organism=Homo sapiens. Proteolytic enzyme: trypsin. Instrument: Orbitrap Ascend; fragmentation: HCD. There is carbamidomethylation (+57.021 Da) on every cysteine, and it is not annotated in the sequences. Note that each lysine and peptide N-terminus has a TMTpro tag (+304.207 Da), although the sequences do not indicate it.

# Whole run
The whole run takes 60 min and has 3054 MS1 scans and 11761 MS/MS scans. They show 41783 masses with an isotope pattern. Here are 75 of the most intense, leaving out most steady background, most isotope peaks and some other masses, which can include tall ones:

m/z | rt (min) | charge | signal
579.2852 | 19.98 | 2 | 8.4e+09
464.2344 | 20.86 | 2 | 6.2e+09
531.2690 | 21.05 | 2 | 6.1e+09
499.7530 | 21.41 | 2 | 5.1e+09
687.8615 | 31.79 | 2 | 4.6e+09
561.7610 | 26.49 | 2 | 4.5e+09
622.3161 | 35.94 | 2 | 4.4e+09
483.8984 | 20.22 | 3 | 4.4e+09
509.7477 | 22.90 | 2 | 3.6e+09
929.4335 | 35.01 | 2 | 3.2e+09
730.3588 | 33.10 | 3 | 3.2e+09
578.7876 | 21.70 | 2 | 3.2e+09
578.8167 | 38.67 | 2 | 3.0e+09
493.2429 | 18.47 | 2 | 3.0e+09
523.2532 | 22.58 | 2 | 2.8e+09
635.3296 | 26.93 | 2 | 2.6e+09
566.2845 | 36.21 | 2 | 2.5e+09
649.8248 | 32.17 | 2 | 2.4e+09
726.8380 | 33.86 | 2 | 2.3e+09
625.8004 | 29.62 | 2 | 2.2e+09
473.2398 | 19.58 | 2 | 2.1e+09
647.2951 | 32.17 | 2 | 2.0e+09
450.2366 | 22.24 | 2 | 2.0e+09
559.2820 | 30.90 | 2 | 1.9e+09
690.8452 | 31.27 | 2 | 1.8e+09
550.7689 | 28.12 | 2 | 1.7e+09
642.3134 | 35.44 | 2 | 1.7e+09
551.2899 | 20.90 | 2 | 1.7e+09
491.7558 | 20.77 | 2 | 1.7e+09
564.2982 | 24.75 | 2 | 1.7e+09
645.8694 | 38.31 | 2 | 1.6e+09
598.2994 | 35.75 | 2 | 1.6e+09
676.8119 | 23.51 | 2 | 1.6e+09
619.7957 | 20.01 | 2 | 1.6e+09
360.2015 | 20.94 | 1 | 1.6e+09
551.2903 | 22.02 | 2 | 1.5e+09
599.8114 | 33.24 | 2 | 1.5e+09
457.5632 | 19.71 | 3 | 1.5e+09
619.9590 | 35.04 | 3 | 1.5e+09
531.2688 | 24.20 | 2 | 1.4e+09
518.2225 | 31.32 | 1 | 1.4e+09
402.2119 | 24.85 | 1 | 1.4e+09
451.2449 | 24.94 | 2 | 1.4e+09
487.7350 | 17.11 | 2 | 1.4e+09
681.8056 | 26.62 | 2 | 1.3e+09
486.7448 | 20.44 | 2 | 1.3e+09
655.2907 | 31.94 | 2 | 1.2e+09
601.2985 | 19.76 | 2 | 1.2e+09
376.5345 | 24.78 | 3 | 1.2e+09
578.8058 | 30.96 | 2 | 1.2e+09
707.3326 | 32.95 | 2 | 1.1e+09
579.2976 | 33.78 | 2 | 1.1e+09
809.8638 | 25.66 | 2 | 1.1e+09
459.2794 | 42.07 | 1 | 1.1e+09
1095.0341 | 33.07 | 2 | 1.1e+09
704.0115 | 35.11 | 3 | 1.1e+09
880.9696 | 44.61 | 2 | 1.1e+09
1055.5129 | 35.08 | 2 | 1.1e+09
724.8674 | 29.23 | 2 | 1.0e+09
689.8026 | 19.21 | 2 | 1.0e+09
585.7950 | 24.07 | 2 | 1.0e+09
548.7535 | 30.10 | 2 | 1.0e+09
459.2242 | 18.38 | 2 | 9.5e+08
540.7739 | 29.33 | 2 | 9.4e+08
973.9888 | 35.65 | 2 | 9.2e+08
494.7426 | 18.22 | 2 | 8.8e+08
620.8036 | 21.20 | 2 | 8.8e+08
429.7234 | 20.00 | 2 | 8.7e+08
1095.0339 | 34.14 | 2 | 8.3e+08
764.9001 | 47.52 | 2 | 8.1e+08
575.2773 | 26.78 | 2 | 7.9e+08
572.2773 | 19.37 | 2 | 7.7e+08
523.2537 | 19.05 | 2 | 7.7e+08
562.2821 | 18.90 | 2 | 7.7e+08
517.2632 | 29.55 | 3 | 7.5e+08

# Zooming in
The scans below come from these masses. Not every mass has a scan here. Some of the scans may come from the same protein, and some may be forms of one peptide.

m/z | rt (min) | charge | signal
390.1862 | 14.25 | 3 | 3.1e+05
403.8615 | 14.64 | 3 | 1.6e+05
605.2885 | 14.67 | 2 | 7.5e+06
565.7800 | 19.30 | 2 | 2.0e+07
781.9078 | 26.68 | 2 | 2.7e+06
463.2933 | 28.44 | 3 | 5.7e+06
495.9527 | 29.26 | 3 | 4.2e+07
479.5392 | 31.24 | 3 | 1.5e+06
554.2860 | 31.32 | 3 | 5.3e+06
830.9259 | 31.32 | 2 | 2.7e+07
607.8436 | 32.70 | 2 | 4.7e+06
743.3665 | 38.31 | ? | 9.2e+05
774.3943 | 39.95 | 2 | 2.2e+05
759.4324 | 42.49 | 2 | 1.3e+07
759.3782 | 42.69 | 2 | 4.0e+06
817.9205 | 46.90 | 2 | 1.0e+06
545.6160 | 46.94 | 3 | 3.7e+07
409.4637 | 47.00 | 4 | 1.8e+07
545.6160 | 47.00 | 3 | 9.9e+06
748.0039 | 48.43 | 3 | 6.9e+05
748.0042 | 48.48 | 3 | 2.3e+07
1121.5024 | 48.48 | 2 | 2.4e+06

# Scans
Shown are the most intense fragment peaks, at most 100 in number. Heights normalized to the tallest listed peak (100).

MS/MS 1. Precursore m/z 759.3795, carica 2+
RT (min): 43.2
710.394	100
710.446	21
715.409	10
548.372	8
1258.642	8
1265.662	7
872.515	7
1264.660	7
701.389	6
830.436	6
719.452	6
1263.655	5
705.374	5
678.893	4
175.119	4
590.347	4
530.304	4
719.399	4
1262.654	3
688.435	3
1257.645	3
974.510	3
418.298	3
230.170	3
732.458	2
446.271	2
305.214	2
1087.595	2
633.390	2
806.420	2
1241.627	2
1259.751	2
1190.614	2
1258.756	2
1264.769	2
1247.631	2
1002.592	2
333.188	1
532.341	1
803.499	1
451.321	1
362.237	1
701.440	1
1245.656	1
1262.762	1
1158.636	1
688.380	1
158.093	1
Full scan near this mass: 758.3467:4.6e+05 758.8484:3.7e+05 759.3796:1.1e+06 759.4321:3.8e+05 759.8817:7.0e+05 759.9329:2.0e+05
Plausible peptides:
1. GLDDTVS[+79.9663]IASR [fairly high, 95%]
Peak assignments:
y1-NH3 158.093
y1 175.119
whole tag 305.214
y3 333.188
b1 362.237
y4 446.271
b3 590.347
b4 705.374
prec-H3PO4++ 710.394
y7-H3PO4 715.409
b5 806.420
y8-H3PO4 830.436
b7-H3PO4 974.510
b8-H3PO4 1087.595
b9-H3PO4 1158.636
b10-H3PO4 1245.656

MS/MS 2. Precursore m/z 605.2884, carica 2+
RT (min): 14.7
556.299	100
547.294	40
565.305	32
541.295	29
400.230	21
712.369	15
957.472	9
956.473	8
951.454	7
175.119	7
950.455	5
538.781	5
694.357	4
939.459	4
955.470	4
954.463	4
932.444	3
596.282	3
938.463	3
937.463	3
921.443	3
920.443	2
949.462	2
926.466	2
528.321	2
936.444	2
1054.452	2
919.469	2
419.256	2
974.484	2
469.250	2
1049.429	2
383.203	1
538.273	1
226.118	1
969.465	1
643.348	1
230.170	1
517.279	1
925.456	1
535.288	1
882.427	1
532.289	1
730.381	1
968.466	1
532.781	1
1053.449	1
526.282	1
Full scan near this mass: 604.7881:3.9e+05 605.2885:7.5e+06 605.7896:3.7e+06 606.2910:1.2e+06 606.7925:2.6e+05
Plausible peptides:
1. GGHSS[+79.9663]PQR [fairly high, 95%]
Peak assignments:
y1 175.119
PQ internal 226.118
y3-NH3 383.203
y3 400.230
b2 419.256
y4-H3PO4 469.250
a3 528.321
prec-H3PO4++ 556.299
prec-H2O++ 596.282
b4 643.348
b5-H3PO4 712.369
b7-H3PO4 937.463
b7-H3PO4 M+1 938.463

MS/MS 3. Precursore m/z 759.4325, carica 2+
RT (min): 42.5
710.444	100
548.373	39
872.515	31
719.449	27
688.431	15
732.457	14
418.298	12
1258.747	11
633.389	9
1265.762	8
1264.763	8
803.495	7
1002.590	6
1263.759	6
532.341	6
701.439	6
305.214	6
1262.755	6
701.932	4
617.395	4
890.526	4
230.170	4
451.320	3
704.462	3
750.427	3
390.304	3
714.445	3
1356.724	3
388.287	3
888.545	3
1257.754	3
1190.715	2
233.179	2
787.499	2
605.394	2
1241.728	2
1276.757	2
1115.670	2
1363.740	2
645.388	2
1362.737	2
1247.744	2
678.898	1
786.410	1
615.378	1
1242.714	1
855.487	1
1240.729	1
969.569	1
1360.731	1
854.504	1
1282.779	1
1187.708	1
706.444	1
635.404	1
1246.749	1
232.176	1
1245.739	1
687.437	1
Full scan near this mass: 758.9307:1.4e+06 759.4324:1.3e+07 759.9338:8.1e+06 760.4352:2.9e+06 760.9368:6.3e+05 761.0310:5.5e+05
Plausible peptides:
1. LNTVAS[+79.9663]PK [high, 99%]
Peak assignments:
whole tag 305.214
a1 390.304
b1 418.298
y1 451.320
b2 532.341
y2 548.373
a3 605.394
b3-H2O 615.378
y3-H3PO4 617.395
b3 633.389
y4-H3PO4 688.431
a4 704.462
prec-H3PO4++ 710.444
b4-H2O 714.445
b4 732.457
prec-H2O++ 750.427
y4 786.410
y5-H3PO4 787.499
b5 803.495
b6-H3PO4 872.515
y6-H3PO4 888.545
b7-H3PO4 969.569
y7-H3PO4 1002.590

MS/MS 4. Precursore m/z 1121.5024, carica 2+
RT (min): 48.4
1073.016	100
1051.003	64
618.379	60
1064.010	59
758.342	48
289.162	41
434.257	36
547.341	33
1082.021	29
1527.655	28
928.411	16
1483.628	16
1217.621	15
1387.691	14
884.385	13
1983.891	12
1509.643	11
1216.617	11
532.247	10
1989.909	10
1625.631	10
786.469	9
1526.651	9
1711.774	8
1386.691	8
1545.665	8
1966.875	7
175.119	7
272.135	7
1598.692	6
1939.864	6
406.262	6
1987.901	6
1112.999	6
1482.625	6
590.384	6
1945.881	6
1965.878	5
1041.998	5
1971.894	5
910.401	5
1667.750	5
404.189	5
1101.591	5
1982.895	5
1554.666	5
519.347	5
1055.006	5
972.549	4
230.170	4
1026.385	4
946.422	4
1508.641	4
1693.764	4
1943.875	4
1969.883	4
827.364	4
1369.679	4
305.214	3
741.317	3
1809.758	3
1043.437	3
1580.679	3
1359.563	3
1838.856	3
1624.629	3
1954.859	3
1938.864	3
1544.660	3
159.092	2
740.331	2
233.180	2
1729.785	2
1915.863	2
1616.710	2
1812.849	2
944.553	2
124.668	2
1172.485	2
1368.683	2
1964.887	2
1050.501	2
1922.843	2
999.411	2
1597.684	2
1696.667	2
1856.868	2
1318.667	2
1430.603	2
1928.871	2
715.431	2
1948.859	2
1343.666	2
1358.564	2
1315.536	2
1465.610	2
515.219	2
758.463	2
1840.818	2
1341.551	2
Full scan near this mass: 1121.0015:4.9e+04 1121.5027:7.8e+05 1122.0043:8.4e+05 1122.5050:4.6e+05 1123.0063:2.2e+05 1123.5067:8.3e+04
Plausible peptides:
1. ELAPAWEDTS[+79.9663]PEQDNR [fairly high, 95%]
Peak assignments:
W immonium 159.092
y1 175.119
y2-NH3 272.135
y2 289.162
whole tag 305.214
y3 404.189
a1 406.262
b1 434.257
y4-NH3 515.219
a2 519.347
y4 532.247
b2 547.341
a3 590.384
b3 618.379
b4 715.431
y6-H2O 740.331
y6-NH3 741.317
y6 758.342
b5 786.469
y7-H3PO4 827.364
y8-H3PO4 928.411
a6 944.553
b6 972.549
y8 1026.385
y9-H3PO4 1043.437
b7 1101.591
prec-NH3++ 1112.999
y10-H3PO4 1172.485
b8 1216.617
b8 M+1 1217.621
y11-H3PO4 1358.564
b10-H3PO4 1386.691
y13-H3PO4 1526.651
y14-H3PO4 1597.684
y13 1624.629

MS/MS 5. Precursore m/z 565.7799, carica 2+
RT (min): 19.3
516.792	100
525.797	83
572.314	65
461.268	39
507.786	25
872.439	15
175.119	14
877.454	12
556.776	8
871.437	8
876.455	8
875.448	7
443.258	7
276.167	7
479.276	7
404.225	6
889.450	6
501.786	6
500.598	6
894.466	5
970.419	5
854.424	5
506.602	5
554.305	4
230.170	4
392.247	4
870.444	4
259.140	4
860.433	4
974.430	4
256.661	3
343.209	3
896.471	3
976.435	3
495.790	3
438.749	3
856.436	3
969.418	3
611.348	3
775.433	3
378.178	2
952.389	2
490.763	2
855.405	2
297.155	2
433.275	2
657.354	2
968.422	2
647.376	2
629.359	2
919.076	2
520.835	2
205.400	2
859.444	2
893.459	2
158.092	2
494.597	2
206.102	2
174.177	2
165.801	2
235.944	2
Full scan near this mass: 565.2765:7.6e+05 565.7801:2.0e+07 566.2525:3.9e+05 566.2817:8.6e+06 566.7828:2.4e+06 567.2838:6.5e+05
Plausible peptides:
1. SS[+79.9663]PAQTR [fairly high, 95%]
Peak assignments:
y1-NH3 158.092
y1 175.119
y2-NH3 259.140
y2 276.167
PAQ internal 297.155
b1 392.247
y3 404.225
b2-H3PO4 461.268
prec-H3PO4++ 516.792
y5-H2O 554.305
prec-H2O++ 556.776
y5 572.314
b4-H3PO4 629.359

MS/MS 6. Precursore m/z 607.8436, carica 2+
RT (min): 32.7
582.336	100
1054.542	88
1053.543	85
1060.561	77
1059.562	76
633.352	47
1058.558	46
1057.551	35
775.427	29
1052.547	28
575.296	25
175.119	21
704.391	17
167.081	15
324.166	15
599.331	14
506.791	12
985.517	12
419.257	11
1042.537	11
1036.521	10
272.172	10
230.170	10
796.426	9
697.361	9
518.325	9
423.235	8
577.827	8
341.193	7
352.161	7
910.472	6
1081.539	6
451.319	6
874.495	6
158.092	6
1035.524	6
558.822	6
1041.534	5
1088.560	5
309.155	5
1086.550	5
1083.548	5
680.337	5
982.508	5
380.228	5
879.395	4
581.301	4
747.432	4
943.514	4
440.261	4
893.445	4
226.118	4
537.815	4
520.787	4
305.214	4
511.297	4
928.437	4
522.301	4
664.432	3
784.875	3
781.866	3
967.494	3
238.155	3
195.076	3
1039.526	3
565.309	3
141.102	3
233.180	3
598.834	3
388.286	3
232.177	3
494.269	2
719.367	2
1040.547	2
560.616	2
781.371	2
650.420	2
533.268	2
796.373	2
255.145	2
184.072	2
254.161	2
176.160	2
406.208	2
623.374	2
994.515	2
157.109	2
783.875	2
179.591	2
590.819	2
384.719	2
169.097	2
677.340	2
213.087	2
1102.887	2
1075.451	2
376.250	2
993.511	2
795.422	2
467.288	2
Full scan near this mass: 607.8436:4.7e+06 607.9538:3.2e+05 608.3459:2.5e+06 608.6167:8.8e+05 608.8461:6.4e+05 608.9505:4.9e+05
Plausible peptides:
1. NVDAAVS[-18.0106]PR [fairly high, 90%]
Peak assignments:
y1-H2O 157.109
y1-NH3 158.092
y1 175.119
y2-H2O 254.161
y2-NH3 255.145
y2 272.172
whole tag 305.214
y3-NH3 324.166
y3 341.193
b1 419.257
y4-NH3 423.235
y4 440.261
y5-NH3 494.269
y5 511.297
b2 518.325
y6-NH3 565.309
y6 582.336
prec-H2O++ 598.834
prec-NH3++ 599.331
b3 633.352
y7-NH3 680.337
y7 697.361
b4 704.391
a5 747.432
b5 775.427
y8 796.426
b6 874.495
b7 943.514

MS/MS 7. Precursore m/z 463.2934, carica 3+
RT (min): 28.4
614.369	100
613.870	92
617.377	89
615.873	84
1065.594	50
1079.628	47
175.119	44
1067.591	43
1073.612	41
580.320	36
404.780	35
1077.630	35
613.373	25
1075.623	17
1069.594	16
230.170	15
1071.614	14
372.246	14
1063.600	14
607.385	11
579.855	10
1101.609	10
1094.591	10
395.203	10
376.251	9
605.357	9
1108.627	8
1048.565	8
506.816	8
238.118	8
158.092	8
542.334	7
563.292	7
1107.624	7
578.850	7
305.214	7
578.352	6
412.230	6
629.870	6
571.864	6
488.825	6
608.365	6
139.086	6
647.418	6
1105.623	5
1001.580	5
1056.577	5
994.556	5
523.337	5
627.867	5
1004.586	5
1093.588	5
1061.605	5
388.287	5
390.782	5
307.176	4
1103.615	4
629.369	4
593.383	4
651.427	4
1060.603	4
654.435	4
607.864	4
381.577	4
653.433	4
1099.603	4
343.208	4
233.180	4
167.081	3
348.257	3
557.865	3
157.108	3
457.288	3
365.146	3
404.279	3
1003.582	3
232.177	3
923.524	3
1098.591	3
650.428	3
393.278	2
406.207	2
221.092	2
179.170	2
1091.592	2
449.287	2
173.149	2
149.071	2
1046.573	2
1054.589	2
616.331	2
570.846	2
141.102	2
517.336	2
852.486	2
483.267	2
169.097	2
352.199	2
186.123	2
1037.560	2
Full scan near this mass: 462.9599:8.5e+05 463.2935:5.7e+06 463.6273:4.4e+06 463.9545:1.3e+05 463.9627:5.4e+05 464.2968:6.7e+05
Plausible peptides:
1. AKPAS[-18.0106]PAR [fairly high, 90%]
Peak assignments:
y1-H2O 157.108
y1-NH3 158.092
y1 175.119
whole tag 305.214
y3 343.208
a1 348.257
b1 376.251
y4-NH3 395.203
b2++ 404.780
y4 412.230
prec-H2O+++ 457.288
y5 483.267
b4++ 488.825
y7++ 506.816
b5++ 523.337
y6-NH3 563.292
b6++ 571.864
y6 580.320
b7++ 607.385

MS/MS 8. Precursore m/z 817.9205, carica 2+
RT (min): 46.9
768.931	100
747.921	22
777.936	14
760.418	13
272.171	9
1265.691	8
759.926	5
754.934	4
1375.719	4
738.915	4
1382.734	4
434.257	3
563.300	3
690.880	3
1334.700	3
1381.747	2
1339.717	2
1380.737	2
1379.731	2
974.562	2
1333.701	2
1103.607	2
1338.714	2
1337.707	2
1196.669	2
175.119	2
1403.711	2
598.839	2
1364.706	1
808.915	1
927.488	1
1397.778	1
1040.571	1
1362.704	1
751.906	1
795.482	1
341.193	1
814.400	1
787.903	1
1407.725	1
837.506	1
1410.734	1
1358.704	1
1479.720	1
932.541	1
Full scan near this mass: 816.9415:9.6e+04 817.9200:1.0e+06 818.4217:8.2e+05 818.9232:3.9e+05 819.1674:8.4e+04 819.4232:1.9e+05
Plausible peptides:
1. EEHGGLIRS[+79.9663]PR [high, 99%]
Peak assignments:
y1 175.119
y2 272.171
y3-H3PO4 341.193
b1 434.257
b2 563.300
b8++ 598.839
prec-H3PO4++ 768.931
prec-H2O++ 808.915
b5 814.400
y8-H3PO4 837.506
b6 927.488
y9-H3PO4 974.562
b7 1040.571
y10-H3PO4 1103.607
b8 1196.669
b9-H3PO4 1265.691

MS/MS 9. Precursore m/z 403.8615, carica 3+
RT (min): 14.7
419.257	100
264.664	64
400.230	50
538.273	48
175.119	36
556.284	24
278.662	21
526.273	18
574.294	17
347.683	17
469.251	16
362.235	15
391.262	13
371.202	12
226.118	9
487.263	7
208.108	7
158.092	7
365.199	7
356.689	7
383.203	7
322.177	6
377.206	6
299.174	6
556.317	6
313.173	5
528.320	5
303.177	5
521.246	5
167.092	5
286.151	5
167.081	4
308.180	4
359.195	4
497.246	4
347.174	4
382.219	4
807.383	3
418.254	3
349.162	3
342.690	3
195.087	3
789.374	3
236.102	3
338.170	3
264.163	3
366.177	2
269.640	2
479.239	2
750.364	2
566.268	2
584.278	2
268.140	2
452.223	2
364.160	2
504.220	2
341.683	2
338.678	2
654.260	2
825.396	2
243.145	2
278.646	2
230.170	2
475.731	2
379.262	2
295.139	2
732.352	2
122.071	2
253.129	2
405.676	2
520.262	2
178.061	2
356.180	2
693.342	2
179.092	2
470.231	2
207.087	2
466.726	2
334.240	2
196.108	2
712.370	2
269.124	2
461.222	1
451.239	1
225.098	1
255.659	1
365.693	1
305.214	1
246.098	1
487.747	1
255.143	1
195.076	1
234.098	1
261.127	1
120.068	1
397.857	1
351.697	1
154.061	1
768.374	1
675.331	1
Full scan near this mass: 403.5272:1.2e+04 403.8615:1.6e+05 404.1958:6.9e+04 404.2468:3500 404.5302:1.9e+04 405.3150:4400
Same neutral mass as scan 2, in a different charge state and at about the same time. The peaks in common include scan 2's b2, y1 and y3.
Plausible peptides:
1. GGHSS[+79.9663]PQR [medium, 75%]
2. GGHS[+79.9663]SPQR [very low, 25%]
The fragments leave the site open.
Peak assignments (best match):
y1-NH3 158.092
GH-CO internal 167.092
y1 175.119
GH internal 195.087
HS-H2O internal 207.087
HS internal 225.098
PQ internal 226.118
y5-H3PO4++ 278.646
b3++ 278.662
y2-NH3 286.151
y2 303.177
whole tag 305.214
b4-H2O++ 313.173
b4++ 322.177
a1 334.240
y6-H3PO4++ 347.174
b5-H3PO4++ 356.689
b1 362.235
prec-H3PO4+++ 371.202
y3-H2O 382.219
y3-NH3 383.203
a2 391.262
prec-H2O+++ 397.857
y3 400.230
b5++ 405.676
b2 419.257
y4-H3PO4 469.251
a3 528.320
y5-H3PO4 556.284
b3 556.317
y5 654.260
y6-H3PO4 693.342
b5-H3PO4 712.370
y7-H3PO4 750.364

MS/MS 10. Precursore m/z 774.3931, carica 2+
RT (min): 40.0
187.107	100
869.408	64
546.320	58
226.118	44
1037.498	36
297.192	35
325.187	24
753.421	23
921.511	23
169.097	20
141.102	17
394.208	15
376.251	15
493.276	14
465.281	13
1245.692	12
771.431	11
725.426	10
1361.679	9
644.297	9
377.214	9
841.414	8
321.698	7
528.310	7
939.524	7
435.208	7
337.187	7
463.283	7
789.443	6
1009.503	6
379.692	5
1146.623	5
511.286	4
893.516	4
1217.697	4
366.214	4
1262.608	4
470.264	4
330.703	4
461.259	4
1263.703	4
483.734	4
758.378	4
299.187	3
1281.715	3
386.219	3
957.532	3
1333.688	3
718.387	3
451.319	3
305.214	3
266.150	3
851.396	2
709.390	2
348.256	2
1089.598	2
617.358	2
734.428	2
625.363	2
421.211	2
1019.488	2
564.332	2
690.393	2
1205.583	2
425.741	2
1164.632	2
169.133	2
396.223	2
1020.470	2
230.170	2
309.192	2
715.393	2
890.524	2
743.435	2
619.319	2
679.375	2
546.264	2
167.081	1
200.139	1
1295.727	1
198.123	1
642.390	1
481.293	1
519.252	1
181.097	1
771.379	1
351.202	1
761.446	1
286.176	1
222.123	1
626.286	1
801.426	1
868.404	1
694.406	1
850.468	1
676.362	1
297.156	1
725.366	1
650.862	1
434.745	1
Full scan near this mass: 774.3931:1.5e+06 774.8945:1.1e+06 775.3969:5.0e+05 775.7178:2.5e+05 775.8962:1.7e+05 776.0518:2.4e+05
Plausible peptides:
1. AST[+79.9663]PQPAPAGVPA [high, 98%]
Peak assignments:
y2-H2O 169.097
y2 187.107
PQ-CO internal 198.123
PQ internal 226.118
PAP internal 266.150
y3 286.176
QPA internal 297.156
whole tag 305.214
y4-H2O 325.187
PAPA internal 337.187
a1 348.256
b1 376.251
PQPA internal 394.208
b2 463.283
PAPAGV internal 493.276
y6 511.286
b3-H3PO4 546.320
b3-H2O 626.286
b3 644.297
y8 679.375
b5-H3PO4 771.431
a5 841.414
b5-H2O 851.396
b5 869.408
b7-H3PO4 939.524
a7 1009.503
b7-H2O 1019.488
b7-NH3 1020.470
b7 1037.498
b10-H3PO4 1164.632
b9 1205.583
b10 1262.608
b11-H3PO4 1263.703
a11 1333.688
b11 1361.679

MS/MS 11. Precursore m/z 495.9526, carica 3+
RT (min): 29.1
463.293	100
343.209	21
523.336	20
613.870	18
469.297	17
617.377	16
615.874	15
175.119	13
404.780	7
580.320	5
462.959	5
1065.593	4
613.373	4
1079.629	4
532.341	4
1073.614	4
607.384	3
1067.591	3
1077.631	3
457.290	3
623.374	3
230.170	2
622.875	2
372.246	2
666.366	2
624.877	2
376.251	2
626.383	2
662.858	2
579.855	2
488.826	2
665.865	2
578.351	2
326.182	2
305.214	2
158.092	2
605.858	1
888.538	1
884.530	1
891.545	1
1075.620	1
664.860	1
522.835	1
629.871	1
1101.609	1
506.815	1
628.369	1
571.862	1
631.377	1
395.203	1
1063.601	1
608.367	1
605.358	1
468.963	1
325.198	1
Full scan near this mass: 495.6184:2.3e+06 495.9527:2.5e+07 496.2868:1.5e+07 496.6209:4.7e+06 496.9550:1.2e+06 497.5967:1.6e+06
Against scan 7, this peptide measures about 97.98 Da heavier. The peaks in common include that scan's b1, b2++, b4++, y1 and y3.
Plausible peptides:
1. AKPAS[+79.9663]PAR [high, 99%]
Peak assignments:
y1-NH3 158.092
y1 175.119
whole tag 305.214
y3-H2O 325.198
y3-NH3 326.182
y3 343.209
b1 376.251
b2++ 404.780
prec-H3PO4+++ 463.293
b4++ 488.826
y7-H3PO4++ 506.815
b5-H3PO4++ 523.336
b6-H3PO4++ 571.862
y6-H3PO4 580.320
b7-H3PO4++ 607.384

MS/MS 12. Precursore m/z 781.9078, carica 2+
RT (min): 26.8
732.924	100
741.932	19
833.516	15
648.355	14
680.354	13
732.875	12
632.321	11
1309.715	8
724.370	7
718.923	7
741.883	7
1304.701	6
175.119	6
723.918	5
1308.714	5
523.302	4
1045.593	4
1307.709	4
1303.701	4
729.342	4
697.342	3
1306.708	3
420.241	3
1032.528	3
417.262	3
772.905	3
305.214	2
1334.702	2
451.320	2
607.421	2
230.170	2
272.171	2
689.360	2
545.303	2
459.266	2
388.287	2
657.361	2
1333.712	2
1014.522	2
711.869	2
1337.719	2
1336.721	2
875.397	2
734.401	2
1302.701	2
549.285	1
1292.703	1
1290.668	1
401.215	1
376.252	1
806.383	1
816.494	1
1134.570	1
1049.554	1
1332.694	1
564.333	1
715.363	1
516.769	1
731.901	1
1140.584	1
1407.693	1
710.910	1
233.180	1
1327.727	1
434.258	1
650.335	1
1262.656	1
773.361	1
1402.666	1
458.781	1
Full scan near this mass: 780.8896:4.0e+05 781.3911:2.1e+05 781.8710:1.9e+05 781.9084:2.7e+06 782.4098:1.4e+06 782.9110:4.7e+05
Plausible peptides:
1. DET[+79.9663]PERK [high, 99%]
Peak assignments:
whole tag 305.214
y4++ 417.262
b1 420.241
y1 451.320
y5-H3PO4++ 458.781
y6-H3PO4++ 523.302
b2 549.285
y2 607.421
b3-H3PO4 632.321
prec-H3PO4++ 732.924
prec-H2O++ 772.905
y4-NH3 816.494
y4 833.516
y5 1014.522
y6-H3PO4 1045.593

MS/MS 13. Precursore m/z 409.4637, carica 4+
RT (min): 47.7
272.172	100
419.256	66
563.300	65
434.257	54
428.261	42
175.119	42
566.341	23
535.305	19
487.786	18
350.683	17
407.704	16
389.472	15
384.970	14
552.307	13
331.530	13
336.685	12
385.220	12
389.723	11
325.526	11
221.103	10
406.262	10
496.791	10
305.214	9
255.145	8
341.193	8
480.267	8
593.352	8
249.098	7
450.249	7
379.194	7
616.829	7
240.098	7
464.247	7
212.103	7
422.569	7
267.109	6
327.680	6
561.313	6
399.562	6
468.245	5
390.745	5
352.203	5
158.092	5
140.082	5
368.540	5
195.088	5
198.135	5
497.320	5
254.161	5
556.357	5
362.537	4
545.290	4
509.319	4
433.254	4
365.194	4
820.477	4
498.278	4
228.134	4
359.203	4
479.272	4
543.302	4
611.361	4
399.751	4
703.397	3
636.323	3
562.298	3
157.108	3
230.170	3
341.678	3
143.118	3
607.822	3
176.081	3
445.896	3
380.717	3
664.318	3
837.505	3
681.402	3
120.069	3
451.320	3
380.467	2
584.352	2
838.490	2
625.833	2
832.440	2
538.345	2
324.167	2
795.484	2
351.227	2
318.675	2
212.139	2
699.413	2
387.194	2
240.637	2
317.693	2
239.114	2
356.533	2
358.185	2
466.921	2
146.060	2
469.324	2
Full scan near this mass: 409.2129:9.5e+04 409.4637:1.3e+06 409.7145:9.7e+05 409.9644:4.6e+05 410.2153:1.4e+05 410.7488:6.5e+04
Same neutral mass as scan 8, at another charge. The peaks in common include that scan's b1, b2, y1 and y2.
Plausible peptides:
1. EEHGGLIRS[+79.9663]PR [high, 99%]
Peak assignments:
y1-H2O 157.108
y1-NH3 158.092
y1 175.119
HG internal 195.088
GGL internal 228.134
EH-CO internal 239.114
EH-H2O internal 249.098
y2-H2O 254.161
y2-NH3 255.145
EH internal 267.109
y2 272.172
whole tag 305.214
y3-H3PO4 341.193
b3-H2O++ 341.678
b3++ 350.683
y9+++ 358.185
HGGL internal 365.194
b4++ 379.194
prec-H3PO4++++ 384.970
prec-H3PO4++++ M+1 385.220
y7-H3PO4++ 390.745
b8+++ 399.562
a1 406.262
b5++ 407.704
y8-H3PO4++ 419.256
b1 434.257
b6++ 464.247
y8++ 468.245
y9-H3PO4++ 487.786
a2 535.305
b2-H2O 545.290
y10-H3PO4++ 552.307
b2 563.300
y8-H3PO4 837.505

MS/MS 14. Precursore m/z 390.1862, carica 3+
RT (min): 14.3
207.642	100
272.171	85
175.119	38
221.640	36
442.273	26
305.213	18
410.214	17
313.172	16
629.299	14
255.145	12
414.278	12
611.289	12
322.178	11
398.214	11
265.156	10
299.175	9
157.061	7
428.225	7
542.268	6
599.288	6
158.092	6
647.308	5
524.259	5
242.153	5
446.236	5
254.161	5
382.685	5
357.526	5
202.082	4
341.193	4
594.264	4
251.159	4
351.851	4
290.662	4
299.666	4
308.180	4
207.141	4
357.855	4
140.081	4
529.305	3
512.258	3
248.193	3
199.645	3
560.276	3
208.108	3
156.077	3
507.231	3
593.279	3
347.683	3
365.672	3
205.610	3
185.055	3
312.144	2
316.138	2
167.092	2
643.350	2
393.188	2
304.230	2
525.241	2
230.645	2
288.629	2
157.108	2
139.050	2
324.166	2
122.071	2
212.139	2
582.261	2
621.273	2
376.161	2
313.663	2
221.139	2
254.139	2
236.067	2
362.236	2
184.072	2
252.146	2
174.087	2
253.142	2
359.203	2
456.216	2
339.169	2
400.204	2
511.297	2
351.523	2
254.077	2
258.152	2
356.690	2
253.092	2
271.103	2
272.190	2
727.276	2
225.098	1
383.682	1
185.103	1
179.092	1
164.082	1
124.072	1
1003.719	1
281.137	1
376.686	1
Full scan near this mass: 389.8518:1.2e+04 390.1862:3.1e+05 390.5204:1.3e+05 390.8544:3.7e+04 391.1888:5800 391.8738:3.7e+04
Plausible peptides:
1. HSNS[+79.9663]SPR [medium, 80%]
2. HSNSS[+79.9663]PR [very low, 20%]
The fragments leave the site open.
Peak assignments (best match):
y1-H2O 157.108
y1-NH3 158.092
SN-CO internal 174.087
y1 175.119
SN-H2O internal 184.072
SN internal 202.082
b1++ 221.640
y2-H2O 254.161
y2-NH3 255.145
b2++ 265.156
y2 272.171
whole tag 305.213
b3-H2O++ 313.172
b3-NH3++ 313.663
b3++ 322.178
y3-H2O 341.193
b4-H3PO4++ 356.690
prec-H3PO4+++ 357.526
y3 359.203
b5-H3PO4++ 400.204
a1 414.278
y4-H3PO4 428.225
b1 442.273
b2-H2O 511.297
b2 529.305
y5-H3PO4 542.268
y6-H3PO4 629.299
b3 643.350
y6 727.276

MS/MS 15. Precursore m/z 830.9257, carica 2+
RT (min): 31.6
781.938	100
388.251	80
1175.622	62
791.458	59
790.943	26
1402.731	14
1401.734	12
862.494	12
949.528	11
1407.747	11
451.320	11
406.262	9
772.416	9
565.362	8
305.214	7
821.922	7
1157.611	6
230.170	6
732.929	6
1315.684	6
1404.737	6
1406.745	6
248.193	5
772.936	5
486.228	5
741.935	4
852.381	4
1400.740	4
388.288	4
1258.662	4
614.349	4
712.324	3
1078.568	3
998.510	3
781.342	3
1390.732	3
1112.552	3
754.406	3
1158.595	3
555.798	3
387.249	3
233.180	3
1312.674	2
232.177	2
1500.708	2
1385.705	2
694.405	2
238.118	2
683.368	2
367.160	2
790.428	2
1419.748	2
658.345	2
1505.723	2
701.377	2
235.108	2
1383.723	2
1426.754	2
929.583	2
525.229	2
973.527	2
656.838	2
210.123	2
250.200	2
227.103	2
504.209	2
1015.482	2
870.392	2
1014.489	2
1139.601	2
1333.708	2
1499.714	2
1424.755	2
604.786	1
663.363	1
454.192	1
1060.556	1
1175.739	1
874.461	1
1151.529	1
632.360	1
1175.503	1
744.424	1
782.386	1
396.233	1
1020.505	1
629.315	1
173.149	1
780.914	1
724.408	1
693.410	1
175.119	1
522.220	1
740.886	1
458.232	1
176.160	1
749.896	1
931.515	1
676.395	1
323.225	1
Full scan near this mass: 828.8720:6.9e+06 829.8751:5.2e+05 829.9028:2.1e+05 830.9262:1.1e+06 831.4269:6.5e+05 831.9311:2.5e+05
Plausible peptides:
1. T[+79.9663]PESAPENK [high, 99%]
Peak assignments:
PE internal 227.103
whole tag 305.214
y4++ 396.233
y1 451.320
a1 458.232
b1 486.228
y2 565.362
b3-H3PO4 614.349
y3-H2O 676.395
y3 694.405
b4-H3PO4 701.377
b3 712.324
b5-H3PO4 772.416
b4-H2O 781.342
prec-H3PO4++ 781.938
y4 791.458
prec-H2O++ 821.922
b5-H2O 852.381
y5 862.494
b5 870.392
y6-H2O 931.515
y6 949.528
b7-H3PO4 998.510
y7-H2O 1060.556
y7 1078.568
b8-H3PO4 1112.552
y8-H2O 1157.611
y8-NH3 1158.595
y8 1175.622

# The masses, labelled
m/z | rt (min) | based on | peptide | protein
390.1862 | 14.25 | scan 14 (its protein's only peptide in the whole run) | HSNS[+79.9663]SPR (site uncertain) | HNRNPD (rests on one peptide)
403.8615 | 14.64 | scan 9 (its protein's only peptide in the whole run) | GGHSS[+79.9663]PQR (site uncertain) | PPP1R9A (rests on one peptide)
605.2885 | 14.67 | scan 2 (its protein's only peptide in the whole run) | GGHSS[+79.9663]PQR | PPP1R9A (rests on one peptide)
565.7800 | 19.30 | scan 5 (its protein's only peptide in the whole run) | SS[+79.9663]PAQTR | C6orf136 (or a close relative) (rests on one peptide)
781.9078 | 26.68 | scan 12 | DET[+79.9663]PERK | SPEN
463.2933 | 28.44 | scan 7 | AKPAS[-18.0106]PAR | MAP1A (or a close relative)
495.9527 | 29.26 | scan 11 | AKPAS[+79.9663]PAR | MAP1A (or a close relative)
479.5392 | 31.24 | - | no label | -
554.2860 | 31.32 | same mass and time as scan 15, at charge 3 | T[+79.9663]PESAPENK | SPEN
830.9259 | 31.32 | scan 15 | T[+79.9663]PESAPENK | SPEN
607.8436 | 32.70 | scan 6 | NVDAAVS[-18.0106]PR | SPEN
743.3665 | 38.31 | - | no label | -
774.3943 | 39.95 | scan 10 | AST[+79.9663]PQPAPAGVPA | SPEN
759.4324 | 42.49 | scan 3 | LNTVAS[+79.9663]PK | SPEN
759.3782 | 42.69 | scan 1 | GLDDTVS[+79.9663]IASR | SPEN
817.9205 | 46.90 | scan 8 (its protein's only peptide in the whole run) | EEHGGLIRS[+79.9663]PR | U2AF2 (rests on one peptide)
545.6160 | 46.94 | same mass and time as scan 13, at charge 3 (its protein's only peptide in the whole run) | EEHGGLIRS[+79.9663]PR | U2AF2 (rests on one peptide)
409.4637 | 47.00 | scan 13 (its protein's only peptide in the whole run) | EEHGGLIRS[+79.9663]PR | U2AF2 (rests on one peptide)
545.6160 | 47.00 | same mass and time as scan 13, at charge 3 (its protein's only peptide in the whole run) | EEHGGLIRS[+79.9663]PR | U2AF2 (rests on one peptide)
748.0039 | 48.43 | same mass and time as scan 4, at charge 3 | ELAPAWEDTS[+79.9663]PEQDNR | MAP1A
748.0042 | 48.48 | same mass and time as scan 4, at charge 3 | ELAPAWEDTS[+79.9663]PEQDNR | MAP1A
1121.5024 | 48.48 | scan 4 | ELAPAWEDTS[+79.9663]PEQDNR | MAP1A

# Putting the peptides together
- Scans 1, 3, 6, 10, 12 and 15: 6 peptides of Msx2-interacting protein (SPEN, Q96T58). These scans cover residues 90-100, 1057-1064, 1138-1144, 1619-1627, 2095-2103 and 3137-3149 of its 3664 residues.
- Scans 4, 7 and 11: 2 peptides of Microtubule-associated protein 1A (MAP1A, P78559). These scans cover residues 1666-1681 and 2613-2620 of its 2803 residues. 1 of the peptides could also come from a close relative.